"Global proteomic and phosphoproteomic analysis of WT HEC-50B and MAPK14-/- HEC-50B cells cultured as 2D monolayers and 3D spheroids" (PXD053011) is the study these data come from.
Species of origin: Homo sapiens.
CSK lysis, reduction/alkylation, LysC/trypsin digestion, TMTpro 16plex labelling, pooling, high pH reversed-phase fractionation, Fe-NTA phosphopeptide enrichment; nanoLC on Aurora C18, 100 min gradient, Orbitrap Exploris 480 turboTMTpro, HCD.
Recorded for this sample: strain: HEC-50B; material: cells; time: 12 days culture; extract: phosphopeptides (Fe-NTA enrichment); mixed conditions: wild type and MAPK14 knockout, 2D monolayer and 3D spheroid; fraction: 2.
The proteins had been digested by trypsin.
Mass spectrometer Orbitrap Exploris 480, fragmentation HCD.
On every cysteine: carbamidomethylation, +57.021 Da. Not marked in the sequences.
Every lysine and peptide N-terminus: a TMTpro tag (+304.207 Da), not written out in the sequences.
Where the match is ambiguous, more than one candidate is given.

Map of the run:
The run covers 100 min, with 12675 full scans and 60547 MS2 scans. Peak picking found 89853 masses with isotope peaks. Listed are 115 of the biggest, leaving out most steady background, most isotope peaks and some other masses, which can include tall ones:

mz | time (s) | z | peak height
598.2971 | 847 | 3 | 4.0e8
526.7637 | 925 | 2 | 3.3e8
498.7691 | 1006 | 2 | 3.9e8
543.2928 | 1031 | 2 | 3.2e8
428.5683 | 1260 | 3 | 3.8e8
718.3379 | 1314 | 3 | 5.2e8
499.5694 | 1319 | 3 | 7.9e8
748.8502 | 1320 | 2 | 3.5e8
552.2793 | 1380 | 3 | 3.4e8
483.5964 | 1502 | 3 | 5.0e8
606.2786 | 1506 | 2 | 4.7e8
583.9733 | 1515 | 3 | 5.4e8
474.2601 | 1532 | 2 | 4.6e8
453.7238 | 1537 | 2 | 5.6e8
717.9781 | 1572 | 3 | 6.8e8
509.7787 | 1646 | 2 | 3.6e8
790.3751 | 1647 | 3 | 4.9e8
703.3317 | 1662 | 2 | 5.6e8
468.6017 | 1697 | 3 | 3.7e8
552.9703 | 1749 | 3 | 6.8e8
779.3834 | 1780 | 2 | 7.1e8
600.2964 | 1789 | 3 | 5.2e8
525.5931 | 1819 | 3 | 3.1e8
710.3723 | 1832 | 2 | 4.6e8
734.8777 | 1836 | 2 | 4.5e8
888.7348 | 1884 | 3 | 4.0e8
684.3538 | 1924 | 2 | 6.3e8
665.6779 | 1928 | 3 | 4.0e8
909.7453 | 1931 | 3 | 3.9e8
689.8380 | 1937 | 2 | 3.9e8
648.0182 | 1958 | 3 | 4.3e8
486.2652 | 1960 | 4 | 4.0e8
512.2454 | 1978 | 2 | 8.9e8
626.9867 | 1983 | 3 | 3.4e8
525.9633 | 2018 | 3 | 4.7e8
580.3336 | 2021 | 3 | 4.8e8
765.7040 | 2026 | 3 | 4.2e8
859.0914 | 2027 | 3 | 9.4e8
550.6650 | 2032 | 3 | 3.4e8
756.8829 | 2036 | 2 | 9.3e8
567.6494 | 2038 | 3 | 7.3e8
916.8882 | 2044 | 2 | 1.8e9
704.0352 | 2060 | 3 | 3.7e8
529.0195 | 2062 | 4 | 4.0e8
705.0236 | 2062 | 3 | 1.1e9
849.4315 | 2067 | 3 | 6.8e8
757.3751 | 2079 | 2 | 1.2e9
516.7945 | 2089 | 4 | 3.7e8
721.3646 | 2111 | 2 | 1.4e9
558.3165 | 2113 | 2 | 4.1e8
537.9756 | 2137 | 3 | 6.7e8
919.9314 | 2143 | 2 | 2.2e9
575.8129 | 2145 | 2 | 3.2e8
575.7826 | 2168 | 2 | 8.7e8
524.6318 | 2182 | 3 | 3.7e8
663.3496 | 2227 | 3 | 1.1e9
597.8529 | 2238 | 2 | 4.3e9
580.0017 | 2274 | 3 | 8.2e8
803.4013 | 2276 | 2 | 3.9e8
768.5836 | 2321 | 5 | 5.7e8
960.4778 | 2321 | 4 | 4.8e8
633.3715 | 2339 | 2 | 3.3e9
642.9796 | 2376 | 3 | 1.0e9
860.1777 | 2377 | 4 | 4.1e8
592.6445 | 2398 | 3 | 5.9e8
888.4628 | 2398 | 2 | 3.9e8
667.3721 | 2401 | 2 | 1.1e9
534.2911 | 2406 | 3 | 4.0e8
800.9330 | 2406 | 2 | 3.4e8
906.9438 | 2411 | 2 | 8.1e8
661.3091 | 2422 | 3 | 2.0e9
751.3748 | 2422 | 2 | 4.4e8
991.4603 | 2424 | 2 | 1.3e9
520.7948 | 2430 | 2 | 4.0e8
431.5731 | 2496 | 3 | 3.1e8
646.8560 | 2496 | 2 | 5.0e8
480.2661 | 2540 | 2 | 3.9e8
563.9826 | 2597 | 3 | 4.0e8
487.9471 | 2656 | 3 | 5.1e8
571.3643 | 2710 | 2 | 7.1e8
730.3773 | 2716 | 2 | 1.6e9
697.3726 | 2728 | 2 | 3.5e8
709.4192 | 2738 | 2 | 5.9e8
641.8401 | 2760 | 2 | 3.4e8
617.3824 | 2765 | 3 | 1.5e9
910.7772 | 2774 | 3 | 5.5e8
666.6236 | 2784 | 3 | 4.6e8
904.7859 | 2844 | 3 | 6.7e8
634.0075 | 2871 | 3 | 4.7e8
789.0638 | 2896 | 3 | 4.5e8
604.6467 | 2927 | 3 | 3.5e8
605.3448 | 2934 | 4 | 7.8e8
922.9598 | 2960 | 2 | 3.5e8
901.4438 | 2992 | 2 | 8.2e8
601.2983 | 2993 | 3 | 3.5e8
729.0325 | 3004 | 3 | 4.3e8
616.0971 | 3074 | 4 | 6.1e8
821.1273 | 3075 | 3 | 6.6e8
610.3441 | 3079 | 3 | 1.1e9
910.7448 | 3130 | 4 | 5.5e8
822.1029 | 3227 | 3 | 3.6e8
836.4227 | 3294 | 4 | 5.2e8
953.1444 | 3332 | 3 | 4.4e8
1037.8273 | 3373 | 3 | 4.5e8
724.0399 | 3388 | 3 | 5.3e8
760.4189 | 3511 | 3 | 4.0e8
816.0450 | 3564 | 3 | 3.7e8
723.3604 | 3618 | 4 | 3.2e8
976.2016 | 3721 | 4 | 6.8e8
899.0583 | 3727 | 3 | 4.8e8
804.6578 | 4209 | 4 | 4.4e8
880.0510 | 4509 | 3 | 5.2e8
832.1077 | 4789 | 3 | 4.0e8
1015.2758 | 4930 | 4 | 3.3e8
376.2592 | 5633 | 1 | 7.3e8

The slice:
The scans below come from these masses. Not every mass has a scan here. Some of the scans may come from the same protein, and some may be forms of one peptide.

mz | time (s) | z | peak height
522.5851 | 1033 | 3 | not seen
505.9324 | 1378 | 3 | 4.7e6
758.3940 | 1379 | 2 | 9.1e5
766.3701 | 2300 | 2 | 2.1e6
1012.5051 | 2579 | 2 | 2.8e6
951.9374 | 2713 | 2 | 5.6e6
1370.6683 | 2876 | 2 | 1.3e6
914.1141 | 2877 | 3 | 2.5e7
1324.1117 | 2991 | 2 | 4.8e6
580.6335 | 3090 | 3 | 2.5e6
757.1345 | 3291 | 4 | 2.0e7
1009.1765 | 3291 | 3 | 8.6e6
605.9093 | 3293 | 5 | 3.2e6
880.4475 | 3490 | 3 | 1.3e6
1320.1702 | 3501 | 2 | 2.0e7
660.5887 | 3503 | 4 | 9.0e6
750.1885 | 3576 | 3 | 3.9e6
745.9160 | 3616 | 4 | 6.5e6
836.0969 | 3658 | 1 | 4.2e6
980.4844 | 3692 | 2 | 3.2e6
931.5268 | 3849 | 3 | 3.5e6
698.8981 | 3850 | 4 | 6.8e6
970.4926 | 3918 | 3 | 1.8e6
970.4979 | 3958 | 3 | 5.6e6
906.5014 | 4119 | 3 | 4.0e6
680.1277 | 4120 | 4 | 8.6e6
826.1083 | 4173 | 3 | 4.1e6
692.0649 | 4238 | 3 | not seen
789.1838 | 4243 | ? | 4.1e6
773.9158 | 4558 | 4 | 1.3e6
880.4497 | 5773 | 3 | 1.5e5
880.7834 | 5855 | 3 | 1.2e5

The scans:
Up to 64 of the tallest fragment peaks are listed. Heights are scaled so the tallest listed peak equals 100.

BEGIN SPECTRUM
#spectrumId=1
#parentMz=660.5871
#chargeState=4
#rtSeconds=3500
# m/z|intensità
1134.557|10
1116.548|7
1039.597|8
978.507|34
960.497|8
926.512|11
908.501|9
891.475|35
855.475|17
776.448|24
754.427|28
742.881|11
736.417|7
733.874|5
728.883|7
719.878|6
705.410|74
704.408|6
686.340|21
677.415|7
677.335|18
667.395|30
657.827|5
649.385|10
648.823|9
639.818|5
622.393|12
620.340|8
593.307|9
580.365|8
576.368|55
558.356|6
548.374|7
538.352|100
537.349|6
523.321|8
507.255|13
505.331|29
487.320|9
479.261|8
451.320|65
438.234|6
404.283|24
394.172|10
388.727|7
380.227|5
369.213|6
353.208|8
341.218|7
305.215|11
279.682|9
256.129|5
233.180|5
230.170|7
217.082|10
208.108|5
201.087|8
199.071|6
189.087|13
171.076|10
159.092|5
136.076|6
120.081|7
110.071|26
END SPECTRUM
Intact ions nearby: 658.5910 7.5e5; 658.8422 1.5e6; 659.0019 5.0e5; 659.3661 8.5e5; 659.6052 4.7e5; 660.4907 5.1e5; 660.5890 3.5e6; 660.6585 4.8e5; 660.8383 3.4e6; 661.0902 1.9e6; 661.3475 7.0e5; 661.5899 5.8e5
Top candidate: VTAEADSSS(ph)PTGILATSESK - likely, 80%; or VTAEADSS(ph)SPTGILATSESK - unlikely, 10%
The fragments leave the site open.
Source protein: Shootin-1 (SHTN1, A0MZ66)
Marked peaks for the leading candidate: 171.076 is int TS-H2O, 189.087 is int TS, 199.071 is int SE-H2O, 201.087 is int AE, 217.082 is int SE, 256.129 is int PTG, 305.215 is tag ion, 369.213 is int PTGI, 404.283 is b1, 451.320 is y1, 487.320 is b2-H2O, 505.331 is b2, 538.352 is y2, 548.374 is a3, 558.356 is b3-H2O, 576.368 is b3, 649.385 is y3-H2O, 667.395 is y3, 677.415 is a4, 704.408 is y11++, 705.410 is b4, 736.417 is y4-H2O, 754.427 is y4, 776.448 is b5, 855.475 is y5, 891.475 is b6, 908.501 is y6-H2O, 926.512 is y6, 960.497 is b7-H2O, 978.507 is b7, 1039.597 is y7, 1134.557 is b9-H3PO4

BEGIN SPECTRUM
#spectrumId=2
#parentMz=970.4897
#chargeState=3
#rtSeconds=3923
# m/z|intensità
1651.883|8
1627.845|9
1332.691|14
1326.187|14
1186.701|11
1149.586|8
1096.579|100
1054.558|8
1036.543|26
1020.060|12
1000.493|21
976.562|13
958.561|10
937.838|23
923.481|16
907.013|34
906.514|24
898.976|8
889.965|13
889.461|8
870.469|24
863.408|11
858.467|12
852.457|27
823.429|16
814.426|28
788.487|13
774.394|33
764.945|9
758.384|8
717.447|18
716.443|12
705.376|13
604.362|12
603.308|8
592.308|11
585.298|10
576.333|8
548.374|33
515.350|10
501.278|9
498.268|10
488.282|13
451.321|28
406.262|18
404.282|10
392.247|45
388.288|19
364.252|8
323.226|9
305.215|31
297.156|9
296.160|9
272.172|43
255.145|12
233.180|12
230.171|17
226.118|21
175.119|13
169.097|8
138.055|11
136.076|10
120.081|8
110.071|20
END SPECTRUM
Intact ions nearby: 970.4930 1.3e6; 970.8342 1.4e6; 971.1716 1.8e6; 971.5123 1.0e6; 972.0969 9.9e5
Top candidate: SPSES(ph)PEPWKPFPAVSPEPR - probable, 90%
Source protein: Chromosome alignment-maintaining phosphoprotein 1 (CHAMP1, Q96JM3)
Marked peaks: 120.081 is Imm-F, 175.119 is y1, 255.145 is y2-NH3, 272.172 is y2, 305.215 is tag ion, 364.252 is a1, 392.247 is b1, 498.268 is y4, 576.333 is b3, 585.298 is y5, 705.376 is b4, 716.443 is int PWK, 764.945 is y11++, 774.394 is b5-H3PO4, 852.457 is y8, 858.467 is b10-H3PO4++, 906.514 is y13++, 907.013 is y13++ iso1, 937.838 is prec-H3PO4+++, 1000.493 is b7-H3PO4, 1096.579 is y10

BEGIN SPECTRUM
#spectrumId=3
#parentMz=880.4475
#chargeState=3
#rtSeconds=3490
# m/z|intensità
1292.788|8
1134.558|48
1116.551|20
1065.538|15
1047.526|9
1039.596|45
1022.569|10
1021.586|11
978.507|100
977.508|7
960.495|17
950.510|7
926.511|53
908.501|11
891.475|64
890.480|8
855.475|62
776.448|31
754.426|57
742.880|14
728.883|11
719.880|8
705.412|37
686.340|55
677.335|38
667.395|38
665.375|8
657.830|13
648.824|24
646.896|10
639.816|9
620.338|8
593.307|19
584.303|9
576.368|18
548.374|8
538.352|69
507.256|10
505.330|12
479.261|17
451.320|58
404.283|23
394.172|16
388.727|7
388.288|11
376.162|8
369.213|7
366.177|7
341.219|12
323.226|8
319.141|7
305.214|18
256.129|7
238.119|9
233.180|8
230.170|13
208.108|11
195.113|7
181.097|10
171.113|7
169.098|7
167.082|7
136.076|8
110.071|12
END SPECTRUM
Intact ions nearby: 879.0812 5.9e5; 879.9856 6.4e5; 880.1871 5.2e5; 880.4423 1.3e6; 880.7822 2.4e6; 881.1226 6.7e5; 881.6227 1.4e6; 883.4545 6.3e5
Top candidate: VTAEADSSS(ph)PTGILATSESK - probable, 85%; or VTAEADSSSPT(ph)GILATSESK - unlikely, 10%
The fragments leave the site open.
Source protein: Shootin-1 (SHTN1, A0MZ66)
Marked peaks for the leading candidate: 171.113 is int GI, 238.119 is int PTG-H2O, 256.129 is int PTG, 305.214 is tag ion, 369.213 is int PTGI, 404.283 is b1, 451.320 is y1, 505.330 is b2, 538.352 is y2, 548.374 is a3, 576.368 is b3, 667.395 is y3, 705.412 is b4, 754.426 is y4, 776.448 is b5, 855.475 is y5, 891.475 is b6, 908.501 is y6-H2O, 926.511 is y6, 950.510 is a7, 960.495 is b7-H2O, 978.507 is b7, 1021.586 is y7-H2O, 1022.569 is y7-NH3, 1039.596 is y7, 1047.526 is b8-H2O, 1065.538 is b8, 1134.558 is b9-H3PO4

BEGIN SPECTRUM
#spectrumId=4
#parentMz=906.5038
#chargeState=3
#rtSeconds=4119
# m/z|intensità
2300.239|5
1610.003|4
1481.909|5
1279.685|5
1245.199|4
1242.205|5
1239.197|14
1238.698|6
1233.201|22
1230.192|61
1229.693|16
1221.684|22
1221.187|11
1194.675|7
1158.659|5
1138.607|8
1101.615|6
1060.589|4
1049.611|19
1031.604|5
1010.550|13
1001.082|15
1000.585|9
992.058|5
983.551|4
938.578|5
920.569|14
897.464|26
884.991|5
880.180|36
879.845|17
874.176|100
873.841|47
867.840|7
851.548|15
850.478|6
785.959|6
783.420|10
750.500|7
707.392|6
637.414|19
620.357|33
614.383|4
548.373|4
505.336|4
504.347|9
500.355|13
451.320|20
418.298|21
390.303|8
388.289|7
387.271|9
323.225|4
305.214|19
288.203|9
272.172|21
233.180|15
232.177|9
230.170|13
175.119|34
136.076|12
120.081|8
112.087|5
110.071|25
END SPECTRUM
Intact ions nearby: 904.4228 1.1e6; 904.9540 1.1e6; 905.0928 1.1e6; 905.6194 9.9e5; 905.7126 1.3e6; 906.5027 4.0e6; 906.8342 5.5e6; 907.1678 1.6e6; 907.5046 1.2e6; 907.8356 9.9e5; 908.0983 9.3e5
Top candidate: LSDYNIQKES(ph)TLHLVLR - confident, 99%
Source protein: Ubiquitin-ribosomal protein eS31 fusion protein (RPS27A, P62979) (or a close relative)
Marked peaks: 110.071 is Imm-H, 112.087 is Imm-R-NH3, 136.076 is Imm-Y, 175.119 is y1, 288.203 is y2, 305.214 is tag ion, 387.271 is y3, 390.303 is a1, 418.298 is b1, 500.355 is y4, 505.336 is b2, 620.357 is b3, 637.414 is y5, 750.500 is y6, 783.420 is b4, 785.959 is b8++, 850.478 is b9++, 851.548 is y7, 873.841 is prec-H3PO4+++, 874.176 is prec-H3PO4+++ iso1, 884.991 is b10-H3PO4++, 897.464 is b5, 920.569 is y8-H3PO4, 992.058 is b12-H3PO4++, 1000.585 is y14-H3PO4++, 1001.082 is y14-H3PO4++ iso1, 1010.550 is b6, 1049.611 is y9-H3PO4, 1060.589 is b13-H3PO4++, 1101.615 is y16-H3PO4++, 1138.607 is b7, 1481.909 is y10-H3PO4

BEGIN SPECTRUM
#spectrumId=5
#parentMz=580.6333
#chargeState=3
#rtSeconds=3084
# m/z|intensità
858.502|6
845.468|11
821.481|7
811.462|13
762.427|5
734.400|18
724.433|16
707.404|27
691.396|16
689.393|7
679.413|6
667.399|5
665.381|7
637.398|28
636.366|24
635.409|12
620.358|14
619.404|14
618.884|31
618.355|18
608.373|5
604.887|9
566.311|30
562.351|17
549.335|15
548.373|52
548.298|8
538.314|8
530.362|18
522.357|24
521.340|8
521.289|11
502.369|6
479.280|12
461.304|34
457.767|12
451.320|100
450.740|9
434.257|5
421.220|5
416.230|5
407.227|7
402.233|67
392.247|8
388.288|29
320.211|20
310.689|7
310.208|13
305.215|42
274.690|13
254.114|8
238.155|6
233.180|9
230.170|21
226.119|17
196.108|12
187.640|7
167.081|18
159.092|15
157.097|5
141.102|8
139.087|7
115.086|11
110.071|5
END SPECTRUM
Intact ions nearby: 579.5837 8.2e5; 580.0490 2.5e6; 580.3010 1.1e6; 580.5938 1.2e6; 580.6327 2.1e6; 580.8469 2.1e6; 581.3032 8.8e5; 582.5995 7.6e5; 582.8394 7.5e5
Top candidate: SSSVS(ph)PSSWK - confident, 99%
Source protein: Chromosome alignment-maintaining phosphoprotein 1 (CHAMP1, Q96JM3)
Marked peaks: 159.092 is Imm-W, 305.215 is tag ion, 310.689 is y2-NH3++, 392.247 is b1, 451.320 is y1, 479.280 is b2, 538.314 is a3, 548.298 is b3-H2O, 566.311 is b3, 637.398 is y2, 665.381 is b4, 707.404 is y3-NH3, 724.433 is y3, 734.400 is b5-H3PO4, 811.462 is y4

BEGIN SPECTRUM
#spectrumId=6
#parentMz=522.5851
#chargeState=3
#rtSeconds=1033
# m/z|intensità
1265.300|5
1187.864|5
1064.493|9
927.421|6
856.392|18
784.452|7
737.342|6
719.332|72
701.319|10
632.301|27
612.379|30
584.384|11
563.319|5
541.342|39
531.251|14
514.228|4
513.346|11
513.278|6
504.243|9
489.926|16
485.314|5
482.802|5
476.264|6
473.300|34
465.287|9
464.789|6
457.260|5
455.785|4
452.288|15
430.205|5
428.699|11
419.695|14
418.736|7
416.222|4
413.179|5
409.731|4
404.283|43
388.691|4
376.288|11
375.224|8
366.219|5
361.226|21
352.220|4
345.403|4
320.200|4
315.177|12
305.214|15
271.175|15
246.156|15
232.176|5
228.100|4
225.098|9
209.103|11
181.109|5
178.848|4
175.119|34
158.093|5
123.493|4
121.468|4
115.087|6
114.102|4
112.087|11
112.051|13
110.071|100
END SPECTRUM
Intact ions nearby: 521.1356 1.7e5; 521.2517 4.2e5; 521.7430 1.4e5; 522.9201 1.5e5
Top candidate: VHAHSTTDS(ph)AR - confident, 98%
Source protein: G-protein coupled receptor 39 (GPR39, O43194)
Marked peaks: 110.071 is Imm-H, 112.087 is Imm-R-NH3, 158.093 is y1-NH3, 175.119 is y1, 181.109 is int HA-CO, 209.103 is int HA, 225.098 is int HS, 246.156 is y2, 271.175 is b2++, 305.214 is tag ion, 315.177 is y3-H3PO4, 366.219 is b4-H2O++, 375.224 is b4++, 376.288 is a1, 404.283 is b1, 409.731 is b5-H2O++, 418.736 is b5++, 428.699 is y8-H3PO4++, 430.205 is y4-H3PO4, 489.926 is prec-H3PO4+++, 513.346 is a2, 531.251 is y5-H3PO4, 541.342 is b2, 584.384 is a3, 612.379 is b3, 632.301 is y6-H3PO4, 719.332 is y7-H3PO4, 856.392 is y8-H3PO4, 927.421 is y9-H3PO4, 1064.493 is y10-H3PO4

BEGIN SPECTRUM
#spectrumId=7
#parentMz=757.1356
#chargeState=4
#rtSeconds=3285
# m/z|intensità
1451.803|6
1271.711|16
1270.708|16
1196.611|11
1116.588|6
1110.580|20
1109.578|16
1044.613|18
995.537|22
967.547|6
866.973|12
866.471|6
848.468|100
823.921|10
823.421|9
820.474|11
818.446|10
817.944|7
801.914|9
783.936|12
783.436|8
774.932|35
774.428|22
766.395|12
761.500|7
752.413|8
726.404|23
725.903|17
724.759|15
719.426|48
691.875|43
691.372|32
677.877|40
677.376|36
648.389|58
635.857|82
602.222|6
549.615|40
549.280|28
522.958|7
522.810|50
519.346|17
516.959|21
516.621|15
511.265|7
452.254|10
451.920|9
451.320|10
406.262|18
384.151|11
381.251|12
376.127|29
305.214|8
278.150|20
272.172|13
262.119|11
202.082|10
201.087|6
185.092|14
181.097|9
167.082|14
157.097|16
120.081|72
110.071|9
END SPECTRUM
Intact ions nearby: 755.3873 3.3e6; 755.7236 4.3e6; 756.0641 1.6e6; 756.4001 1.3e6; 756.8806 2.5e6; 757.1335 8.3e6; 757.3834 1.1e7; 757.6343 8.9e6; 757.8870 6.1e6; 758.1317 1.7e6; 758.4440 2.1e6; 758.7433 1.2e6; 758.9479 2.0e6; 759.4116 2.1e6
Top candidate: TLEAEFNSPSPPT(ph)PEPGEGPRK - confident, 98%
Source protein: Shootin-1 (SHTN1, A0MZ66)
Marked peaks: 120.081 is Imm-F, 157.097 is int SP-CO, 167.082 is int SP-H2O, 185.092 is int SP, 201.087 is int EA, 202.082 is int NS, 262.119 is int FN, 305.214 is tag ion, 376.127 is int PPT(ph), 381.251 is y4++, 406.262 is b1, 451.320 is y1, 519.346 is b2, 522.810 is y7++, 549.280 is y12+++, 549.615 is y12+++ iso1, 602.222 is int PPT(ph)PE, 635.857 is y9++, 648.389 is b3, 677.376 is y10-H3PO4++, 677.877 is y10-H3PO4++ iso1, 719.426 is b4, 725.903 is y11-H3PO4++, 726.404 is y11-H3PO4++ iso1, 761.500 is y4, 774.428 is y12-H3PO4++, 774.932 is y12-H3PO4++ iso1, 817.944 is y13-H3PO4++, 818.446 is y13-H3PO4++ iso1, 820.474 is a5, 823.421 is y12++, 823.921 is y12++ iso1, 848.468 is b5, 866.471 is y14-H3PO4++, 866.973 is y14-H3PO4++ iso1, 967.547 is a6, 995.537 is b6, 1044.613 is y7, 1109.578 is b7, 1110.580 is b7 iso1, 1196.611 is b8, 1270.708 is y9, 1271.711 is y9 iso1

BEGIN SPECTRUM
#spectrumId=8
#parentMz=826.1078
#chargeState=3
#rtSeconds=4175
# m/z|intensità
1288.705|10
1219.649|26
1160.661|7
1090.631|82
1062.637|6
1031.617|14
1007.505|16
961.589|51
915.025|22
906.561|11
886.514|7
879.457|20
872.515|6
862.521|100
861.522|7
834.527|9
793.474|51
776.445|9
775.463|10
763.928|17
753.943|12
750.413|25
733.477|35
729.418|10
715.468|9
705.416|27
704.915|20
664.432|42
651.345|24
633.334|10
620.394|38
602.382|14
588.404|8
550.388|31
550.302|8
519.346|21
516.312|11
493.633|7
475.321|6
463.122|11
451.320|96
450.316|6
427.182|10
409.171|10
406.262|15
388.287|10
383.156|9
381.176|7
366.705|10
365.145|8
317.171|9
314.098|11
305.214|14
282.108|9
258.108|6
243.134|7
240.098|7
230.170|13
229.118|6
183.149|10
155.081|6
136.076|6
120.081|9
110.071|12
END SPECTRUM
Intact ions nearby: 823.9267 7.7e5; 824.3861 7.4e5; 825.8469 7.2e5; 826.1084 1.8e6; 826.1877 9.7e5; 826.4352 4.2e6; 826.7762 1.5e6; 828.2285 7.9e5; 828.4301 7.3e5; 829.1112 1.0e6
Top candidate: TITLEVEPS(ph)DTIENVK - likely, 80%; or TITLEVEPSDT(ph)IENVK - unlikely, 15%
The fragments leave the site open.
Source protein: Ubiquitin-ribosomal protein eS31 fusion protein (RPS27A, P62979) (or a close relative)
Marked peaks for the leading candidate: 229.118 is int EV, 243.134 is int LE, 305.214 is tag ion, 406.262 is b1, 451.320 is y1, 519.346 is b2, 550.388 is y2, 602.382 is b3-H2O, 620.394 is b3, 664.432 is y3, 715.468 is b4-H2O, 733.477 is b4, 775.463 is y4-H2O, 776.445 is y4-NH3, 793.474 is y4, 834.527 is a5, 862.521 is b5, 906.561 is y5, 961.589 is b6, 1062.637 is a7, 1090.631 is b7, 1288.705 is y9-H3PO4

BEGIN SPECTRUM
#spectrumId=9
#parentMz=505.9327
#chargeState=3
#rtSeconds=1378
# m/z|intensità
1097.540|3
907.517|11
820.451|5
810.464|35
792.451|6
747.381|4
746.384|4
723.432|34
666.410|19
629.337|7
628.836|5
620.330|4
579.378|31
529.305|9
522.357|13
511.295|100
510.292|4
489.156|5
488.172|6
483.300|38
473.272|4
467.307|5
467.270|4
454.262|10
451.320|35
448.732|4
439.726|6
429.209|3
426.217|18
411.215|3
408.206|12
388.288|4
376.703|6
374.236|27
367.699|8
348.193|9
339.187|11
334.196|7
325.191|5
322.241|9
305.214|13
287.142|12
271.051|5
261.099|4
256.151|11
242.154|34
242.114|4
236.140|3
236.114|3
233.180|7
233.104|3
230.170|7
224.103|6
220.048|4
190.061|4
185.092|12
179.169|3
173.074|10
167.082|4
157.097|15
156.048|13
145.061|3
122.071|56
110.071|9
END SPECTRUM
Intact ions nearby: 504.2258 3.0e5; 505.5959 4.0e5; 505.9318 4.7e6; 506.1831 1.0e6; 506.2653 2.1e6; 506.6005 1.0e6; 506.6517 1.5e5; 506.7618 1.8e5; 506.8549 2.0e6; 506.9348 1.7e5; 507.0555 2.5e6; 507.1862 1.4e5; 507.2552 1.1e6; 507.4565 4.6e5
Top candidate: S(ph)HPSGSGAK - confident, 99%
Source protein: Shootin-1 (SHTN1, A0MZ66)
Marked peaks: 110.071 is Imm-H, 145.061 is int SG, 157.097 is int PS-CO, 167.082 is int PS-H2O, 185.092 is int PS, 224.103 is int PSG-H2O, 242.114 is int PSG, 256.151 is b2-H3PO4++, 305.214 is tag ion, 348.193 is b4-H3PO4++, 376.703 is b5-H3PO4++, 448.732 is b7-H3PO4++, 451.320 is y1, 454.262 is y7++, 473.272 is prec-H3PO4+++, 511.295 is b2-H3PO4, 522.357 is y2, 579.378 is y3, 666.410 is y4, 723.432 is y5, 792.451 is y6-H2O, 810.464 is y6, 907.517 is y7

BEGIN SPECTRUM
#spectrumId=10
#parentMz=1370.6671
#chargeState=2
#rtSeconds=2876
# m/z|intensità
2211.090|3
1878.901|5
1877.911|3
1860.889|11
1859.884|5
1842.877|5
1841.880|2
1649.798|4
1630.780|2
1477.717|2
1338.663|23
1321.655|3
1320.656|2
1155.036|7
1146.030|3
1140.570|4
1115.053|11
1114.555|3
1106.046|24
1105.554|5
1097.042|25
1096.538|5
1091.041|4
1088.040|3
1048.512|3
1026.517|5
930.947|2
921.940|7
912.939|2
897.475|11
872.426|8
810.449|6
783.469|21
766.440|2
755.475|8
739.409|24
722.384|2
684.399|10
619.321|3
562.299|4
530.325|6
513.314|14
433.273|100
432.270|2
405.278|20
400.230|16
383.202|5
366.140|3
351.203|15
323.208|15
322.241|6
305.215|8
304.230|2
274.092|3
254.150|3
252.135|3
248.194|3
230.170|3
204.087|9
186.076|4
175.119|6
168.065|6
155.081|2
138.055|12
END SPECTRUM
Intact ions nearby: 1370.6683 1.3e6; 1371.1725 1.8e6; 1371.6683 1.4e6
Top candidate: QPPGVPNGPSS(ph)PTNESAPELPQR - probable, 90%; or QPPGVPNGPS(ph)SPTNESAPELPQR - unlikely, 10%
The fragments leave the site open.
Source protein: WAS/WASL-interacting protein family member 2 (WIPF2, Q8TF74)
Marked peaks for the leading candidate: 155.081 is int PG, 175.119 is y1, 252.135 is int PPG, 254.150 is int PGV, 305.215 is tag ion, 351.203 is int PPGV, 383.202 is y3-NH3, 400.230 is y3, 405.278 is a1, 433.273 is b1, 513.314 is y4, 530.325 is b2, 562.299 is int PPGVPN, 684.399 is b4, 722.384 is y6-NH3, 739.409 is y6, 755.475 is a5, 766.440 is b5-NH3, 783.469 is b5, 810.449 is y7, 897.475 is y8, 1026.517 is y9, 1105.554 is y22-H3PO4++, 1140.570 is y10, 1146.030 is y22-NH3++, 1320.656 is y12-H2O, 1321.655 is y12-H2O iso1, 1338.663 is y12, 1859.884 is y18-H3PO4

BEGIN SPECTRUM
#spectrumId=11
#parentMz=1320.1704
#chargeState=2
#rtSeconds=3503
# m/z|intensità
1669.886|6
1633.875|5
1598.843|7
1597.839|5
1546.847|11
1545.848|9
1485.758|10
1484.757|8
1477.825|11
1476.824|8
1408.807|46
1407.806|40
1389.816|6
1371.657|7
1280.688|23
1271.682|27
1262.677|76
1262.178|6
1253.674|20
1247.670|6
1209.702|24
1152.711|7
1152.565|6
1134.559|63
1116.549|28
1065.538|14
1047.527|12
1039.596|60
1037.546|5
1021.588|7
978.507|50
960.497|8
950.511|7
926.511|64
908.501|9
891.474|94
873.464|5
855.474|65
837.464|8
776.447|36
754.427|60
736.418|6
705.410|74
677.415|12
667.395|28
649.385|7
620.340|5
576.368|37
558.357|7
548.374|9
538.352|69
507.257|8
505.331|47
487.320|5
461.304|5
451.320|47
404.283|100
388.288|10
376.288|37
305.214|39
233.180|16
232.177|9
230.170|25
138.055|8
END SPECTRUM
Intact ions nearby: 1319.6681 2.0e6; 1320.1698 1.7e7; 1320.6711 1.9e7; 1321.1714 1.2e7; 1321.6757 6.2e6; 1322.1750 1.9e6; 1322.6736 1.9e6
Same neutral mass as scan 3, at another charge and at about the same time. The peaks in common include scan 3's b8, y1, y2, y3, y4, y5, y6 and y7.
Top candidate: VTAEADSSS(ph)PTGILATSESK - confident, 98%
Source protein: Shootin-1 (SHTN1, A0MZ66)
Marked peaks: 305.214 is tag ion, 376.288 is a1, 404.283 is b1, 451.320 is y1, 487.320 is b2-H2O, 505.331 is b2, 538.352 is y2, 548.374 is a3, 558.357 is b3-H2O, 576.368 is b3, 649.385 is y3-H2O, 667.395 is y3, 677.415 is a4, 705.410 is b4, 736.418 is y4-H2O, 754.427 is y4, 776.447 is b5, 837.464 is y5-H2O, 855.474 is y5, 873.464 is b6-H2O, 891.474 is b6, 908.501 is y6-H2O, 926.511 is y6, 950.511 is a7, 960.497 is b7-H2O, 978.507 is b7, 1021.588 is y7-H2O, 1037.546 is a8, 1039.596 is y7, 1047.527 is b8-H2O, 1065.538 is b8, 1134.559 is b9-H3PO4, 1209.702 is y9, 1407.806 is y11, 1408.807 is y11 iso1, 1476.824 is y12-H3PO4, 1477.825 is y12-H3PO4 iso1

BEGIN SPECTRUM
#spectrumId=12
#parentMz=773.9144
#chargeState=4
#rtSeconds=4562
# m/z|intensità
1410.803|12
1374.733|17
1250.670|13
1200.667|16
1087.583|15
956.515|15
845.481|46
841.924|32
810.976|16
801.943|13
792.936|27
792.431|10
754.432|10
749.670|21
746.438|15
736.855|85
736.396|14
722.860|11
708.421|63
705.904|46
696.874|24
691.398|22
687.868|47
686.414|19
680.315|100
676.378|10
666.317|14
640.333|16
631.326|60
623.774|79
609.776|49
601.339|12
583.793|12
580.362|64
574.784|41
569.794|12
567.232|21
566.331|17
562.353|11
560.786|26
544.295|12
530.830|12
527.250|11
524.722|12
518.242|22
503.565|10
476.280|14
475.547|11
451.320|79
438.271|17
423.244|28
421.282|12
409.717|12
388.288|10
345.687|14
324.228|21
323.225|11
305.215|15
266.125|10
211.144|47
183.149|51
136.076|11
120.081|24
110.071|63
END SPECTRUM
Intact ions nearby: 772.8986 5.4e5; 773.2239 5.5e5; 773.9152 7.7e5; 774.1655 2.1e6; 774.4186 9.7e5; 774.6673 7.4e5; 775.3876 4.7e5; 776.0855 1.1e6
Top candidate: RCS(ph)QCGILLPLPILNQHQEK - confident, 99%
Source protein: XIAP-associated factor 1 (XAF1, Q6GPH4)
Marked peaks: 110.071 is Imm-H, 183.149 is int LP-CO, 211.144 is int LP, 266.125 is int QH, 305.215 is tag ion, 324.228 is int LLP, 345.687 is b3-H3PO4++, 409.717 is b4-H3PO4++, 421.282 is int LPLP, 423.244 is y4++, 438.271 is int PILN, 451.320 is y1, 518.242 is b6-H3PO4++, 544.295 is y6++, 562.353 is y2-H2O, 566.331 is int PILNQ, 567.232 is b6++, 574.784 is b7-H3PO4++, 580.362 is y2, 623.774 is b7++, 631.326 is b8-H3PO4++, 680.315 is b8++, 687.868 is b9-H3PO4++, 691.398 is y3-NH3, 705.904 is y9++, 708.421 is y3, 736.396 is b10-H3PO4++, 736.855 is b9++, 792.936 is b11-H3PO4++, 810.976 is y11++, 841.924 is b11++, 845.481 is y4, 956.515 is y5-NH3, 1087.583 is y6, 1200.667 is y7, 1374.733 is b9-H3PO4, 1410.803 is y9

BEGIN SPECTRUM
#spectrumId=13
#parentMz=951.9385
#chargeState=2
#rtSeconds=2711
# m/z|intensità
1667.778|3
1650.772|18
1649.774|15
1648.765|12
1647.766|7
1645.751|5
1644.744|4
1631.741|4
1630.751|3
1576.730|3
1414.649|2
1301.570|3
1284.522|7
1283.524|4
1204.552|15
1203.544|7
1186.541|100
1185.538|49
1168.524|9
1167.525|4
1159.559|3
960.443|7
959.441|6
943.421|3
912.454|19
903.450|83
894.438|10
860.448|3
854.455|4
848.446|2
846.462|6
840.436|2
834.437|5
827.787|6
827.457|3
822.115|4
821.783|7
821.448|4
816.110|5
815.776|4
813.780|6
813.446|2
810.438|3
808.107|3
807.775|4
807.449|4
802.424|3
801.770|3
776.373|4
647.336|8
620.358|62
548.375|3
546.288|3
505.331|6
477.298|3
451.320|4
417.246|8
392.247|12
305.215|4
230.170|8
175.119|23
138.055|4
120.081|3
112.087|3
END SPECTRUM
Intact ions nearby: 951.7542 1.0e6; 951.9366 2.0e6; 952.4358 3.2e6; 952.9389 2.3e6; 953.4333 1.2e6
Top candidate: SLDPENS(ph)ETELER - confident, 99%
Source protein: Shootin-1 (SHTN1, A0MZ66)
Marked peaks: 112.087 is Imm-R-NH3, 175.119 is y1, 305.215 is tag ion, 392.247 is b1, 417.246 is y3, 505.331 is b2, 546.288 is y4, 620.358 is b3, 647.336 is y5, 776.373 is y6, 943.421 is prec-NH3++, 959.441 is y8-H3PO4, 960.443 is y8-H3PO4 iso1, 1185.538 is y10-H3PO4, 1283.524 is y10

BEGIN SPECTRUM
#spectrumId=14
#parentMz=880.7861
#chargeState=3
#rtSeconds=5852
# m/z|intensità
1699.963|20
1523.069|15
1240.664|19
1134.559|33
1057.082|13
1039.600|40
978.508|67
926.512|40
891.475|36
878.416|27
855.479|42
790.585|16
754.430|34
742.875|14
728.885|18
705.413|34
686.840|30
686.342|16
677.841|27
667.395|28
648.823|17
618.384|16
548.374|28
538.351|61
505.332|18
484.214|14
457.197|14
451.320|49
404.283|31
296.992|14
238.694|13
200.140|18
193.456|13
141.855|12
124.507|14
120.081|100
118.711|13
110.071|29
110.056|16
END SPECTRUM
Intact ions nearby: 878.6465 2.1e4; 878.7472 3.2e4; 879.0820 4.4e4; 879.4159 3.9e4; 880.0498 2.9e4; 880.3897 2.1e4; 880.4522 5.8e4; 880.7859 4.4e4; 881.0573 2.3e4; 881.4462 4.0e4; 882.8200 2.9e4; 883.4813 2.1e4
Top candidate: VTAEADSSS(ph)PTGILATSESK picked at isotope +1 - likely, 80%; or VTAEADSS(ph)SPTGILATSESK picked at isotope +1 - unlikely, 10%; or VTAEADSSSPT(ph)GILATSESK picked at isotope +1 - unlikely, 5%
The fragments leave the site open.
Source protein: Shootin-1 (SHTN1, A0MZ66)
Marked peaks for the leading candidate: 404.283 is b1, 451.320 is y1, 505.332 is b2, 538.351 is y2, 548.374 is a3, 667.395 is y3, 705.413 is b4, 754.430 is y4, 855.479 is y5, 891.475 is b6, 926.512 is y6, 978.508 is b7, 1039.600 is y7, 1134.559 is b9-H3PO4

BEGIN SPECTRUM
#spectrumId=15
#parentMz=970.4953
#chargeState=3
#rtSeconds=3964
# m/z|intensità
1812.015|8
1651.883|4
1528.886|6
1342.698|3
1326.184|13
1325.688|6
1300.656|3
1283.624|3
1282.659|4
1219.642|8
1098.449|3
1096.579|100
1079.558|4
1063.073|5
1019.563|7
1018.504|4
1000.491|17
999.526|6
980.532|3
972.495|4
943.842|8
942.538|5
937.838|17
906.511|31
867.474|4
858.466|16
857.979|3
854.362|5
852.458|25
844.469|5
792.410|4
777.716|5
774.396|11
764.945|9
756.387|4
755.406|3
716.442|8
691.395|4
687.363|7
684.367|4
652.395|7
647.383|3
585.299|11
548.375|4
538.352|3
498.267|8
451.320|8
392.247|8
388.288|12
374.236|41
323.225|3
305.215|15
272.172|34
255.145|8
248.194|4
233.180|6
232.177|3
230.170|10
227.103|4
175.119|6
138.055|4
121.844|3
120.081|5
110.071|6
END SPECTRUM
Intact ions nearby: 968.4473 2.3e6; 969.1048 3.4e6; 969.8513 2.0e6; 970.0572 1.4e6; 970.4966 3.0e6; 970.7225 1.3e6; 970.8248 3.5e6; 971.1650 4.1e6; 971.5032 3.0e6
Same precursor as scan 2. A modification may sit on another residue here, which would move the fragments between the two sites. Recurring here: scan 2's y1, y2, y4, y5, y8, y10, y11++ and y13++.
Top candidate: S(ph)PSESPEPWKPFPAVSPEPR - likely, 75%; or SPS(ph)ESPEPWKPFPAVSPEPR - unlikely, 20%
The fragments leave the site open.
Source protein: Chromosome alignment-maintaining phosphoprotein 1 (CHAMP1, Q96JM3)
Marked peaks for the leading candidate: 120.081 is Imm-F, 175.119 is y1, 227.103 is int PE, 255.145 is y2-NH3, 272.172 is y2, 305.215 is tag ion, 498.267 is y4, 585.299 is y5, 684.367 is y6, 687.363 is b4-H3PO4, 716.442 is int PWK, 755.406 is y7, 764.945 is y11++, 774.396 is b5-H3PO4, 852.458 is y8, 854.362 is b5-H2O, 857.979 is y12++, 858.466 is b10-H3PO4++, 906.511 is y13++, 937.838 is prec-H3PO4+++, 942.538 is int PEPWK, 980.532 is b12-H3PO4++, 999.526 is y9, 1000.491 is b7-H3PO4, 1019.563 is y15++, 1063.073 is y16++, 1079.558 is y10-NH3, 1096.579 is y10, 1219.642 is y19++, 1283.624 is b9-H3PO4, 1528.886 is y11, 1812.015 is y13

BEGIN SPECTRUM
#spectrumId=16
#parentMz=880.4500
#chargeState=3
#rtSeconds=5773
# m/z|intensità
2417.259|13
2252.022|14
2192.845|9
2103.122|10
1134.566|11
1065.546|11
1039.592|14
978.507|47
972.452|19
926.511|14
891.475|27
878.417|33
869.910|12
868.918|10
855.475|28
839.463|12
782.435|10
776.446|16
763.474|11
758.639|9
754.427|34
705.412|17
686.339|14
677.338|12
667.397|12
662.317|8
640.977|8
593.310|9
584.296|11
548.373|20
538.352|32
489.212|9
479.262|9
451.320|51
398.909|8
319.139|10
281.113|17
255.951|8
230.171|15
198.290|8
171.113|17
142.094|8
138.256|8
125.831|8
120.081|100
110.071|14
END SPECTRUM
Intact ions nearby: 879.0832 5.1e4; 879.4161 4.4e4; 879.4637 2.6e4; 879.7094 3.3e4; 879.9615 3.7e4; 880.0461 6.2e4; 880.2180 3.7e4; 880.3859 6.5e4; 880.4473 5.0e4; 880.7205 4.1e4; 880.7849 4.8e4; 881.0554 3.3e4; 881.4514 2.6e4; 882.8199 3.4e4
Same neutral mass as scan 11, at another charge, but 38 min later. Recurring here: scan 11's b8, y1, y2, y3, y4, y5, y6 and y7.
Top candidate: VTAEADSSS(ph)PTGILATSESK - probable, 90%; or VTAEADSSSPT(ph)GILATSESK - unlikely, 5%
The fragments leave the site open.
Source protein: Shootin-1 (SHTN1, A0MZ66)
Marked peaks for the leading candidate: 171.113 is int GI, 451.320 is y1, 538.352 is y2, 548.373 is a3, 667.397 is y3, 705.412 is b4, 754.427 is y4, 776.446 is b5, 782.435 is y13-H3PO4++, 855.475 is y5, 891.475 is b6, 926.511 is y6, 978.507 is b7, 1039.592 is y7, 1065.546 is b8, 1134.566 is b9-H3PO4

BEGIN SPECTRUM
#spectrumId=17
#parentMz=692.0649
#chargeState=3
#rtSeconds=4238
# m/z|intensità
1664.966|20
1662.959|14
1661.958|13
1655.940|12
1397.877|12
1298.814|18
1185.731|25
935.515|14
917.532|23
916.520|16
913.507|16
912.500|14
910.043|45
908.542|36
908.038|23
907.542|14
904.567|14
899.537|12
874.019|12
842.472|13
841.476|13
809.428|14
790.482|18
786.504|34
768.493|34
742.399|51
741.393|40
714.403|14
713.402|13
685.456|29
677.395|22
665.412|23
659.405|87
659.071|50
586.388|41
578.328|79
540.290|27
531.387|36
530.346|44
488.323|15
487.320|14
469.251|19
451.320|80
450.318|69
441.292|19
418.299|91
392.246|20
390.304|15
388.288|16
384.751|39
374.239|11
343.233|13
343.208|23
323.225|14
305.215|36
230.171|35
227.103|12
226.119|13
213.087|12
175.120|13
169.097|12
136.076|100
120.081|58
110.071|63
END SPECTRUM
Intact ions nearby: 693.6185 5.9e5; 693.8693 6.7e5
Top candidate: SWVIGS(ph)PEILRK picked at isotope +1 - confident, 99%
Source protein: Microtubule-associated serine/threonine-protein kinase 2 (MAST2, Q6P0Q8)
Marked peaks: 305.215 is tag ion, 392.246 is b1, 451.320 is y1, 530.346 is y6++, 578.328 is b2, 659.071 is prec-H3PO4+++, 659.405 is prec-H3PO4+++ iso1, 677.395 is b3, 790.482 is b4, 841.476 is y11++, 916.520 is b6-H3PO4, 1185.731 is y8-H3PO4, 1298.814 is y9-H3PO4, 1397.877 is y10-H3PO4

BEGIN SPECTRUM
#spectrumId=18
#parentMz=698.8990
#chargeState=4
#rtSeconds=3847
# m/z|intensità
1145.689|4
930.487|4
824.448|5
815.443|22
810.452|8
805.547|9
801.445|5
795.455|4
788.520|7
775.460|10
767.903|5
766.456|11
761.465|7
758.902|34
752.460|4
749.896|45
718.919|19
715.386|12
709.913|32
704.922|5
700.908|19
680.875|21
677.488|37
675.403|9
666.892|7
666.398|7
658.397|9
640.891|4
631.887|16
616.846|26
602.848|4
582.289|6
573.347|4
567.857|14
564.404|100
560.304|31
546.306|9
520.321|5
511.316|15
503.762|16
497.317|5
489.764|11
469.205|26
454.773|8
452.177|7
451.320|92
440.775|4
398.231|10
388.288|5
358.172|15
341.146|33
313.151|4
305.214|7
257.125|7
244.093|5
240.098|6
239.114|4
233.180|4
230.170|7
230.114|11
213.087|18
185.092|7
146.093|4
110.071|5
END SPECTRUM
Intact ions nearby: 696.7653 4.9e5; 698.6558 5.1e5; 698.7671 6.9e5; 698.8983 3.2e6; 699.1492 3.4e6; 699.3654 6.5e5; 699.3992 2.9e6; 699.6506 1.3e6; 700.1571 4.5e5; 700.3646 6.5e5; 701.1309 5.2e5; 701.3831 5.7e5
Top candidate: RQS(ph)HLLLQSSIPDQQLLK - confident, 99%
Source protein: Shootin-1 (SHTN1, A0MZ66)
Marked peaks: 110.071 is Imm-H, 185.092 is int PD-CO, 213.087 is int PD, 244.093 is int DQ, 257.125 is int QQ, 305.214 is tag ion, 341.146 is int PDQ, 398.231 is b4-H3PO4++, 451.320 is y1, 454.773 is b5-H3PO4++, 469.205 is int PDQQ, 503.762 is b5++, 511.316 is b6-H3PO4++, 560.304 is b6++, 564.404 is y2, 567.857 is b7-H3PO4++, 573.347 is y7++, 582.289 is int PDQQL, 616.846 is b7++, 631.887 is b8-H3PO4++, 658.397 is b3-H3PO4, 675.403 is b9-H3PO4++, 677.488 is y3, 680.875 is b8++, 715.386 is b9-H2O++, 718.919 is b10-H3PO4++, 758.902 is b10-H2O++, 767.903 is b10++, 775.460 is b11-H3PO4++, 788.520 is y4-NH3, 795.455 is b4-H3PO4, 805.547 is y4, 815.443 is b11-H2O++, 824.448 is b11++, 930.487 is b13++, 1145.689 is y7

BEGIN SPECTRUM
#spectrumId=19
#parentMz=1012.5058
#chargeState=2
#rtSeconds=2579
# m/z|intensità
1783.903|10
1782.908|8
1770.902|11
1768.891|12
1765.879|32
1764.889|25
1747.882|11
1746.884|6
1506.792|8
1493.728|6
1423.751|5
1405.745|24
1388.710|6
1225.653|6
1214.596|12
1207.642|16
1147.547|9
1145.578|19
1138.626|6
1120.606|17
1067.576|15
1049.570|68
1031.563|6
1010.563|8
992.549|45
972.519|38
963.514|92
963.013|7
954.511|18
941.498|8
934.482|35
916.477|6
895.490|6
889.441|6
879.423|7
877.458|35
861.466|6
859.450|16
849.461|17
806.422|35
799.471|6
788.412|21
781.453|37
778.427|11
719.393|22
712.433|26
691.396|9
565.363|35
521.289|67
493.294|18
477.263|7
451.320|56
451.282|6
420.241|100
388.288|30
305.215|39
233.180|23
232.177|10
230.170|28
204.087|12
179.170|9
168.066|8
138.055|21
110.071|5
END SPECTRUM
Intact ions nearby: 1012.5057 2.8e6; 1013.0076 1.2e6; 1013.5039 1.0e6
Top candidate: DTPTSAGPNS(ph)FNK - confident, 99%
Source protein: PEST proteolytic signal-containing nuclear protein (PCNP, Q8WW12)
Marked peaks: 305.215 is tag ion, 420.241 is b1, 451.320 is y1, 493.294 is a2, 521.289 is b2, 565.363 is y2, 691.396 is a4, 712.433 is y3, 719.393 is b4, 778.427 is a5, 781.453 is y4-H3PO4, 788.412 is b5-H2O, 806.422 is b5, 849.461 is a6, 859.450 is b6-H2O, 877.458 is b6, 879.423 is y4, 895.490 is y5-H3PO4, 916.477 is b7-H2O, 934.482 is b7, 963.514 is prec-H3PO4++, 992.549 is y6-H3PO4, 1049.570 is y7-H3PO4, 1120.606 is y8-H3PO4, 1145.578 is b9, 1147.547 is y7, 1207.642 is y9-H3PO4, 1214.596 is b10-H3PO4, 1405.745 is y11-H3PO4, 1506.792 is y12-H3PO4

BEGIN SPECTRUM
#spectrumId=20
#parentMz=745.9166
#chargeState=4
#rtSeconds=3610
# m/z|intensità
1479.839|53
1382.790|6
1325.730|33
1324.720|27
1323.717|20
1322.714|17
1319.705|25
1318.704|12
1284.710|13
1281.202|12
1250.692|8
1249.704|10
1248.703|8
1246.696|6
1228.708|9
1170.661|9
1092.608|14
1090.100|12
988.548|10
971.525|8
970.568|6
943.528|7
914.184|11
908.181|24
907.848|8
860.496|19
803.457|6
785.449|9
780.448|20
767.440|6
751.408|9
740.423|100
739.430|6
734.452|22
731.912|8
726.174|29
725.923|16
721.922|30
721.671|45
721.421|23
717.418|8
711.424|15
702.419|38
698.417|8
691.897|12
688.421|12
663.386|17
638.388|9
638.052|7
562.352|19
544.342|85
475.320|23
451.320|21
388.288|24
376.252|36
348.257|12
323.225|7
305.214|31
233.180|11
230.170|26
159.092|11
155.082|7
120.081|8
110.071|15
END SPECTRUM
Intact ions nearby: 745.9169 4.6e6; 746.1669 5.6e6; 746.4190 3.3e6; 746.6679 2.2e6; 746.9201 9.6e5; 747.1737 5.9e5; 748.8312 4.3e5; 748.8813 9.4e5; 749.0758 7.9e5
Top candidate: AVS(ph)PGSWKPGPPGSPRPWK - likely, 65%; or AVSPGS(ph)WKPGPPGSPRPWK - unlikely, 30%
The fragments leave the site open.
Source protein: Chromosome alignment-maintaining phosphoprotein 1 (CHAMP1, Q96JM3)
Marked peaks for the leading candidate: 155.082 is int PG, 159.092 is Imm-W, 305.214 is tag ion, 348.257 is a1, 376.252 is b1, 451.320 is y1, 475.320 is b2, 544.342 is b3-H3PO4, 638.052 is y12+++, 638.388 is y12+++ iso1, 663.386 is y9++, 691.897 is y10++, 698.417 is b5-H3PO4, 702.419 is b8-H3PO4++, 721.421 is prec-H3PO4++++, 721.671 is prec-H3PO4++++ iso1, 721.922 is prec-H3PO4++++ iso2, 731.912 is y11-NH3++, 734.452 is y3, 740.423 is y11++, 751.408 is b8++, 780.448 is y16+++, 785.449 is b6-H3PO4, 860.496 is int PGSWK, 971.525 is b7-H3PO4, 1228.708 is y8, 1382.790 is y10, 1479.839 is y11

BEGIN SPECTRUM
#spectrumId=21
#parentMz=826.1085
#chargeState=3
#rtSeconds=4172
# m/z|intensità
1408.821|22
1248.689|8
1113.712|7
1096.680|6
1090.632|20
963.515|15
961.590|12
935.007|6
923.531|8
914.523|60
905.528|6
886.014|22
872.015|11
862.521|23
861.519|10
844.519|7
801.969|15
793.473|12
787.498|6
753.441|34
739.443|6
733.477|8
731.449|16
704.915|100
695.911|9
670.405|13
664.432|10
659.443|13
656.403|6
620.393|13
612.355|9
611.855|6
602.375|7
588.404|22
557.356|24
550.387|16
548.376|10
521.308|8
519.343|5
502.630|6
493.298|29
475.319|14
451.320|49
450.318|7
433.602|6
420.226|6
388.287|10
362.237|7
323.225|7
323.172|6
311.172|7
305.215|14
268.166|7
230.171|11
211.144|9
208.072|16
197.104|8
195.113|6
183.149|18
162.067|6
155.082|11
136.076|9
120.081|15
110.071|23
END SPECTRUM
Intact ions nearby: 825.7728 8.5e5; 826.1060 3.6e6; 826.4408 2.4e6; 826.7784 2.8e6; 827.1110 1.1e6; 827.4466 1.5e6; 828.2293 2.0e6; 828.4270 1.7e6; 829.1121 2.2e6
Top candidate: TITLEVEPS(ph)DTIENVK - possible, 55%; or TITLEVEPSDT(ph)IENVK - possible, 40%
The fragments leave the site open.
Source protein: Ubiquitin-ribosomal protein eS31 fusion protein (RPS27A, P62979) (or a close relative)
Marked peaks for the leading candidate: 305.215 is tag ion, 451.320 is y1, 519.343 is b2, 550.387 is y2, 620.393 is b3, 664.432 is y3, 733.477 is b4, 793.473 is y4, 862.521 is b5, 961.590 is b6, 1090.632 is b7

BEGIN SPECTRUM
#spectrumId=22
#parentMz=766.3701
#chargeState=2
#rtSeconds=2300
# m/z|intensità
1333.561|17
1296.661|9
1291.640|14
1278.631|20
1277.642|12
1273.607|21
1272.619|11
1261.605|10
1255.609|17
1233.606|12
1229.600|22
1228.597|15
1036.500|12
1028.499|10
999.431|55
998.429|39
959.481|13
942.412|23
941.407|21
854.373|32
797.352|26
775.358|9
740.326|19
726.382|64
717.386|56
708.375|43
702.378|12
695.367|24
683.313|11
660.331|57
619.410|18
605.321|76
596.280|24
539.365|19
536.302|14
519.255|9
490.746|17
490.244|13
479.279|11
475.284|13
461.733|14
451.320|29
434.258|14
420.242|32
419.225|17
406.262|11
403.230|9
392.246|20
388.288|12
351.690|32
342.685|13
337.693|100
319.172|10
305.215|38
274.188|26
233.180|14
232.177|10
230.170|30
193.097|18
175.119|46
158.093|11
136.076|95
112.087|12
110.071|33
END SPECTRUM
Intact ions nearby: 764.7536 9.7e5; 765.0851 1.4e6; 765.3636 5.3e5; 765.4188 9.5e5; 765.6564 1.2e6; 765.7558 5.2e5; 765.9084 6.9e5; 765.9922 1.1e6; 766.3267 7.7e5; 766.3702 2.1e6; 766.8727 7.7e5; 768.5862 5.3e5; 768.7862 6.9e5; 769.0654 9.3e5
Top candidate: TS(ph)LADQEEVR - confident, 99%
Source protein: Phospholipid-transporting ATPase IA (ATP8A1, Q9Y2Q0)
Marked peaks: 112.087 is Imm-R-NH3, 158.093 is y1-NH3, 175.119 is y1, 274.188 is y2, 305.215 is tag ion, 403.230 is y3, 406.262 is b1, 475.284 is b2-H3PO4, 660.331 is y5, 717.386 is prec-H3PO4++, 775.358 is y6, 959.481 is y8, 1028.499 is y9-H3PO4

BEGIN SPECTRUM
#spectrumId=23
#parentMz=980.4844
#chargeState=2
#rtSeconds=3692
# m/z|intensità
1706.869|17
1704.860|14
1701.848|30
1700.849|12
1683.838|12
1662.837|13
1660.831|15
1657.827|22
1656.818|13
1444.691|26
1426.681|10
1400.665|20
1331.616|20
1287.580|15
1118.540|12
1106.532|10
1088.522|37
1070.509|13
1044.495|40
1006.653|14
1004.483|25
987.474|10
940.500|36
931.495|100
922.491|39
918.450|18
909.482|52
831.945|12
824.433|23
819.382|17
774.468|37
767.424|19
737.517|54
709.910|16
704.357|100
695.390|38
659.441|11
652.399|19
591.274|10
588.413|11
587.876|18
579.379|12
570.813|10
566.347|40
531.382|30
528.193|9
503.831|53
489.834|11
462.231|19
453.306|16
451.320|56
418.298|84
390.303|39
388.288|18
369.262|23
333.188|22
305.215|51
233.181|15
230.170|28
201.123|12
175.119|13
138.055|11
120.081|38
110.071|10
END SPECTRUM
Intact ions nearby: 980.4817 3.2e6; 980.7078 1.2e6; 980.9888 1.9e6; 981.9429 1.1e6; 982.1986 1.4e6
Top candidate: ILGADTS(ph)VDLEETGR - probable, 90%; or ILGADT(ph)SVDLEETGR - unlikely, 10%
The fragments leave the site open.
Source protein: ATP synthase F(1) complex subunit alpha, mitochondrial (ATP5F1A, P25705)
Marked peaks for the leading candidate: 175.119 is y1, 305.215 is tag ion, 333.188 is y3, 390.303 is a1, 418.298 is b1, 462.231 is y4, 531.382 is b2, 591.274 is y5, 659.441 is b4, 704.357 is y6, 774.468 is b5, 819.382 is y7, 918.450 is y8, 931.495 is prec-H3PO4++, 987.474 is y9-H3PO4, 1088.522 is y10-H3PO4, 1331.616 is y13-H3PO4, 1444.691 is y14-H3PO4

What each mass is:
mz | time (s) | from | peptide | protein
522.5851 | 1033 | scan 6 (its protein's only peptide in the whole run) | VHAHSTTDS(ph)AR | GPR39 (rests on one peptide)
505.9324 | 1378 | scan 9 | S(ph)HPSGSGAK | SHTN1
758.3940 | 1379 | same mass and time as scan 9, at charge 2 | S(ph)HPSGSGAK | SHTN1
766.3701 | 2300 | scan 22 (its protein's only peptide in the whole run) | TS(ph)LADQEEVR | ATP8A1 (rests on one peptide)
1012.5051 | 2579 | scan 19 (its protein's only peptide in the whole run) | DTPTSAGPNS(ph)FNK | PCNP (rests on one peptide)
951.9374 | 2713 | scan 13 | SLDPENS(ph)ETELER | SHTN1
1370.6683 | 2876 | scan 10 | QPPGVPNGPSS(ph)PTNESAPELPQR (site uncertain) | WIPF2
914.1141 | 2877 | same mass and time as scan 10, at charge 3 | QPPGVPNGPSS(ph)PTNESAPELPQR (site uncertain) | WIPF2
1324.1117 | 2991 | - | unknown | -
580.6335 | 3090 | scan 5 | SSSVS(ph)PSSWK | CHAMP1
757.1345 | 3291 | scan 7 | TLEAEFNSPSPPT(ph)PEPGEGPRK | SHTN1
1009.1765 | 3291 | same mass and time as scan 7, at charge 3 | TLEAEFNSPSPPT(ph)PEPGEGPRK | SHTN1
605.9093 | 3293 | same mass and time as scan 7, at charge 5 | TLEAEFNSPSPPT(ph)PEPGEGPRK | SHTN1
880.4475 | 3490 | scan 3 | VTAEADSSS(ph)PTGILATSESK (site uncertain) | SHTN1
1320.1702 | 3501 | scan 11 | VTAEADSSS(ph)PTGILATSESK | SHTN1
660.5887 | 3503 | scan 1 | VTAEADSSS(ph)PTGILATSESK (site uncertain) | SHTN1
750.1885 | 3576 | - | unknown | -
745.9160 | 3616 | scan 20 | AVS(ph)PGSWKPGPPGSPRPWK (site uncertain) | CHAMP1
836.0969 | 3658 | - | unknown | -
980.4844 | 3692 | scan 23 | ILGADTS(ph)VDLEETGR (site uncertain) | ATP5F1A
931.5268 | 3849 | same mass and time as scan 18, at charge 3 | RQS(ph)HLLLQSSIPDQQLLK | SHTN1
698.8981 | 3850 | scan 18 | RQS(ph)HLLLQSSIPDQQLLK | SHTN1
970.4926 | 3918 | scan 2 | SPSES(ph)PEPWKPFPAVSPEPR | CHAMP1
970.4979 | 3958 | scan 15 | S(ph)PSESPEPWKPFPAVSPEPR (site uncertain) | CHAMP1
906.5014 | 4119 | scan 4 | LSDYNIQKES(ph)TLHLVLR | RPS27A (or a close relative)
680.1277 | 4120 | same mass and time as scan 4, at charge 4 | LSDYNIQKES(ph)TLHLVLR | RPS27A (or a close relative)
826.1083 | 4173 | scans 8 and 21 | TITLEVEPS(ph)DTIENVK (site uncertain) | RPS27A (or a close relative)
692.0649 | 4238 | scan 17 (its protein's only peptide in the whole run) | SWVIGS(ph)PEILRK picked at isotope +1 | MAST2 (rests on one peptide)
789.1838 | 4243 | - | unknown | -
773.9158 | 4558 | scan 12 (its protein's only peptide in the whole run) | RCS(ph)QCGILLPLPILNQHQEK | XAF1 (rests on one peptide)
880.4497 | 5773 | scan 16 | VTAEADSSS(ph)PTGILATSESK (site uncertain) | SHTN1
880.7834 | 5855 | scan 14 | VTAEADSSS(ph)PTGILATSESK picked at isotope +1 (site uncertain) | SHTN1

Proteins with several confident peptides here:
- Scans 1, 3, 7, 9, 11, 13, 14, 16 and 18: 5 peptides of Shootin-1 (SHTN1, A0MZ66). These scans cover residues 247-264, 381-389, 467-479, 486-505 and 525-546 of its 631 residues.
- Scans 2, 5, 15 and 20: 3 peptides of Chromosome alignment-maintaining phosphoprotein 1 (CHAMP1, Q96JM3). These scans cover residues 282-301, 306-324 and 372-381 of its 812 residues.
- Scans 4, 8 and 21: 2 peptides of Ubiquitin-ribosomal protein eS31 fusion protein (RPS27A, P62979). These scans cover residues 12-27 and 56-72 of its 156 residues. Each could also come from a close relative.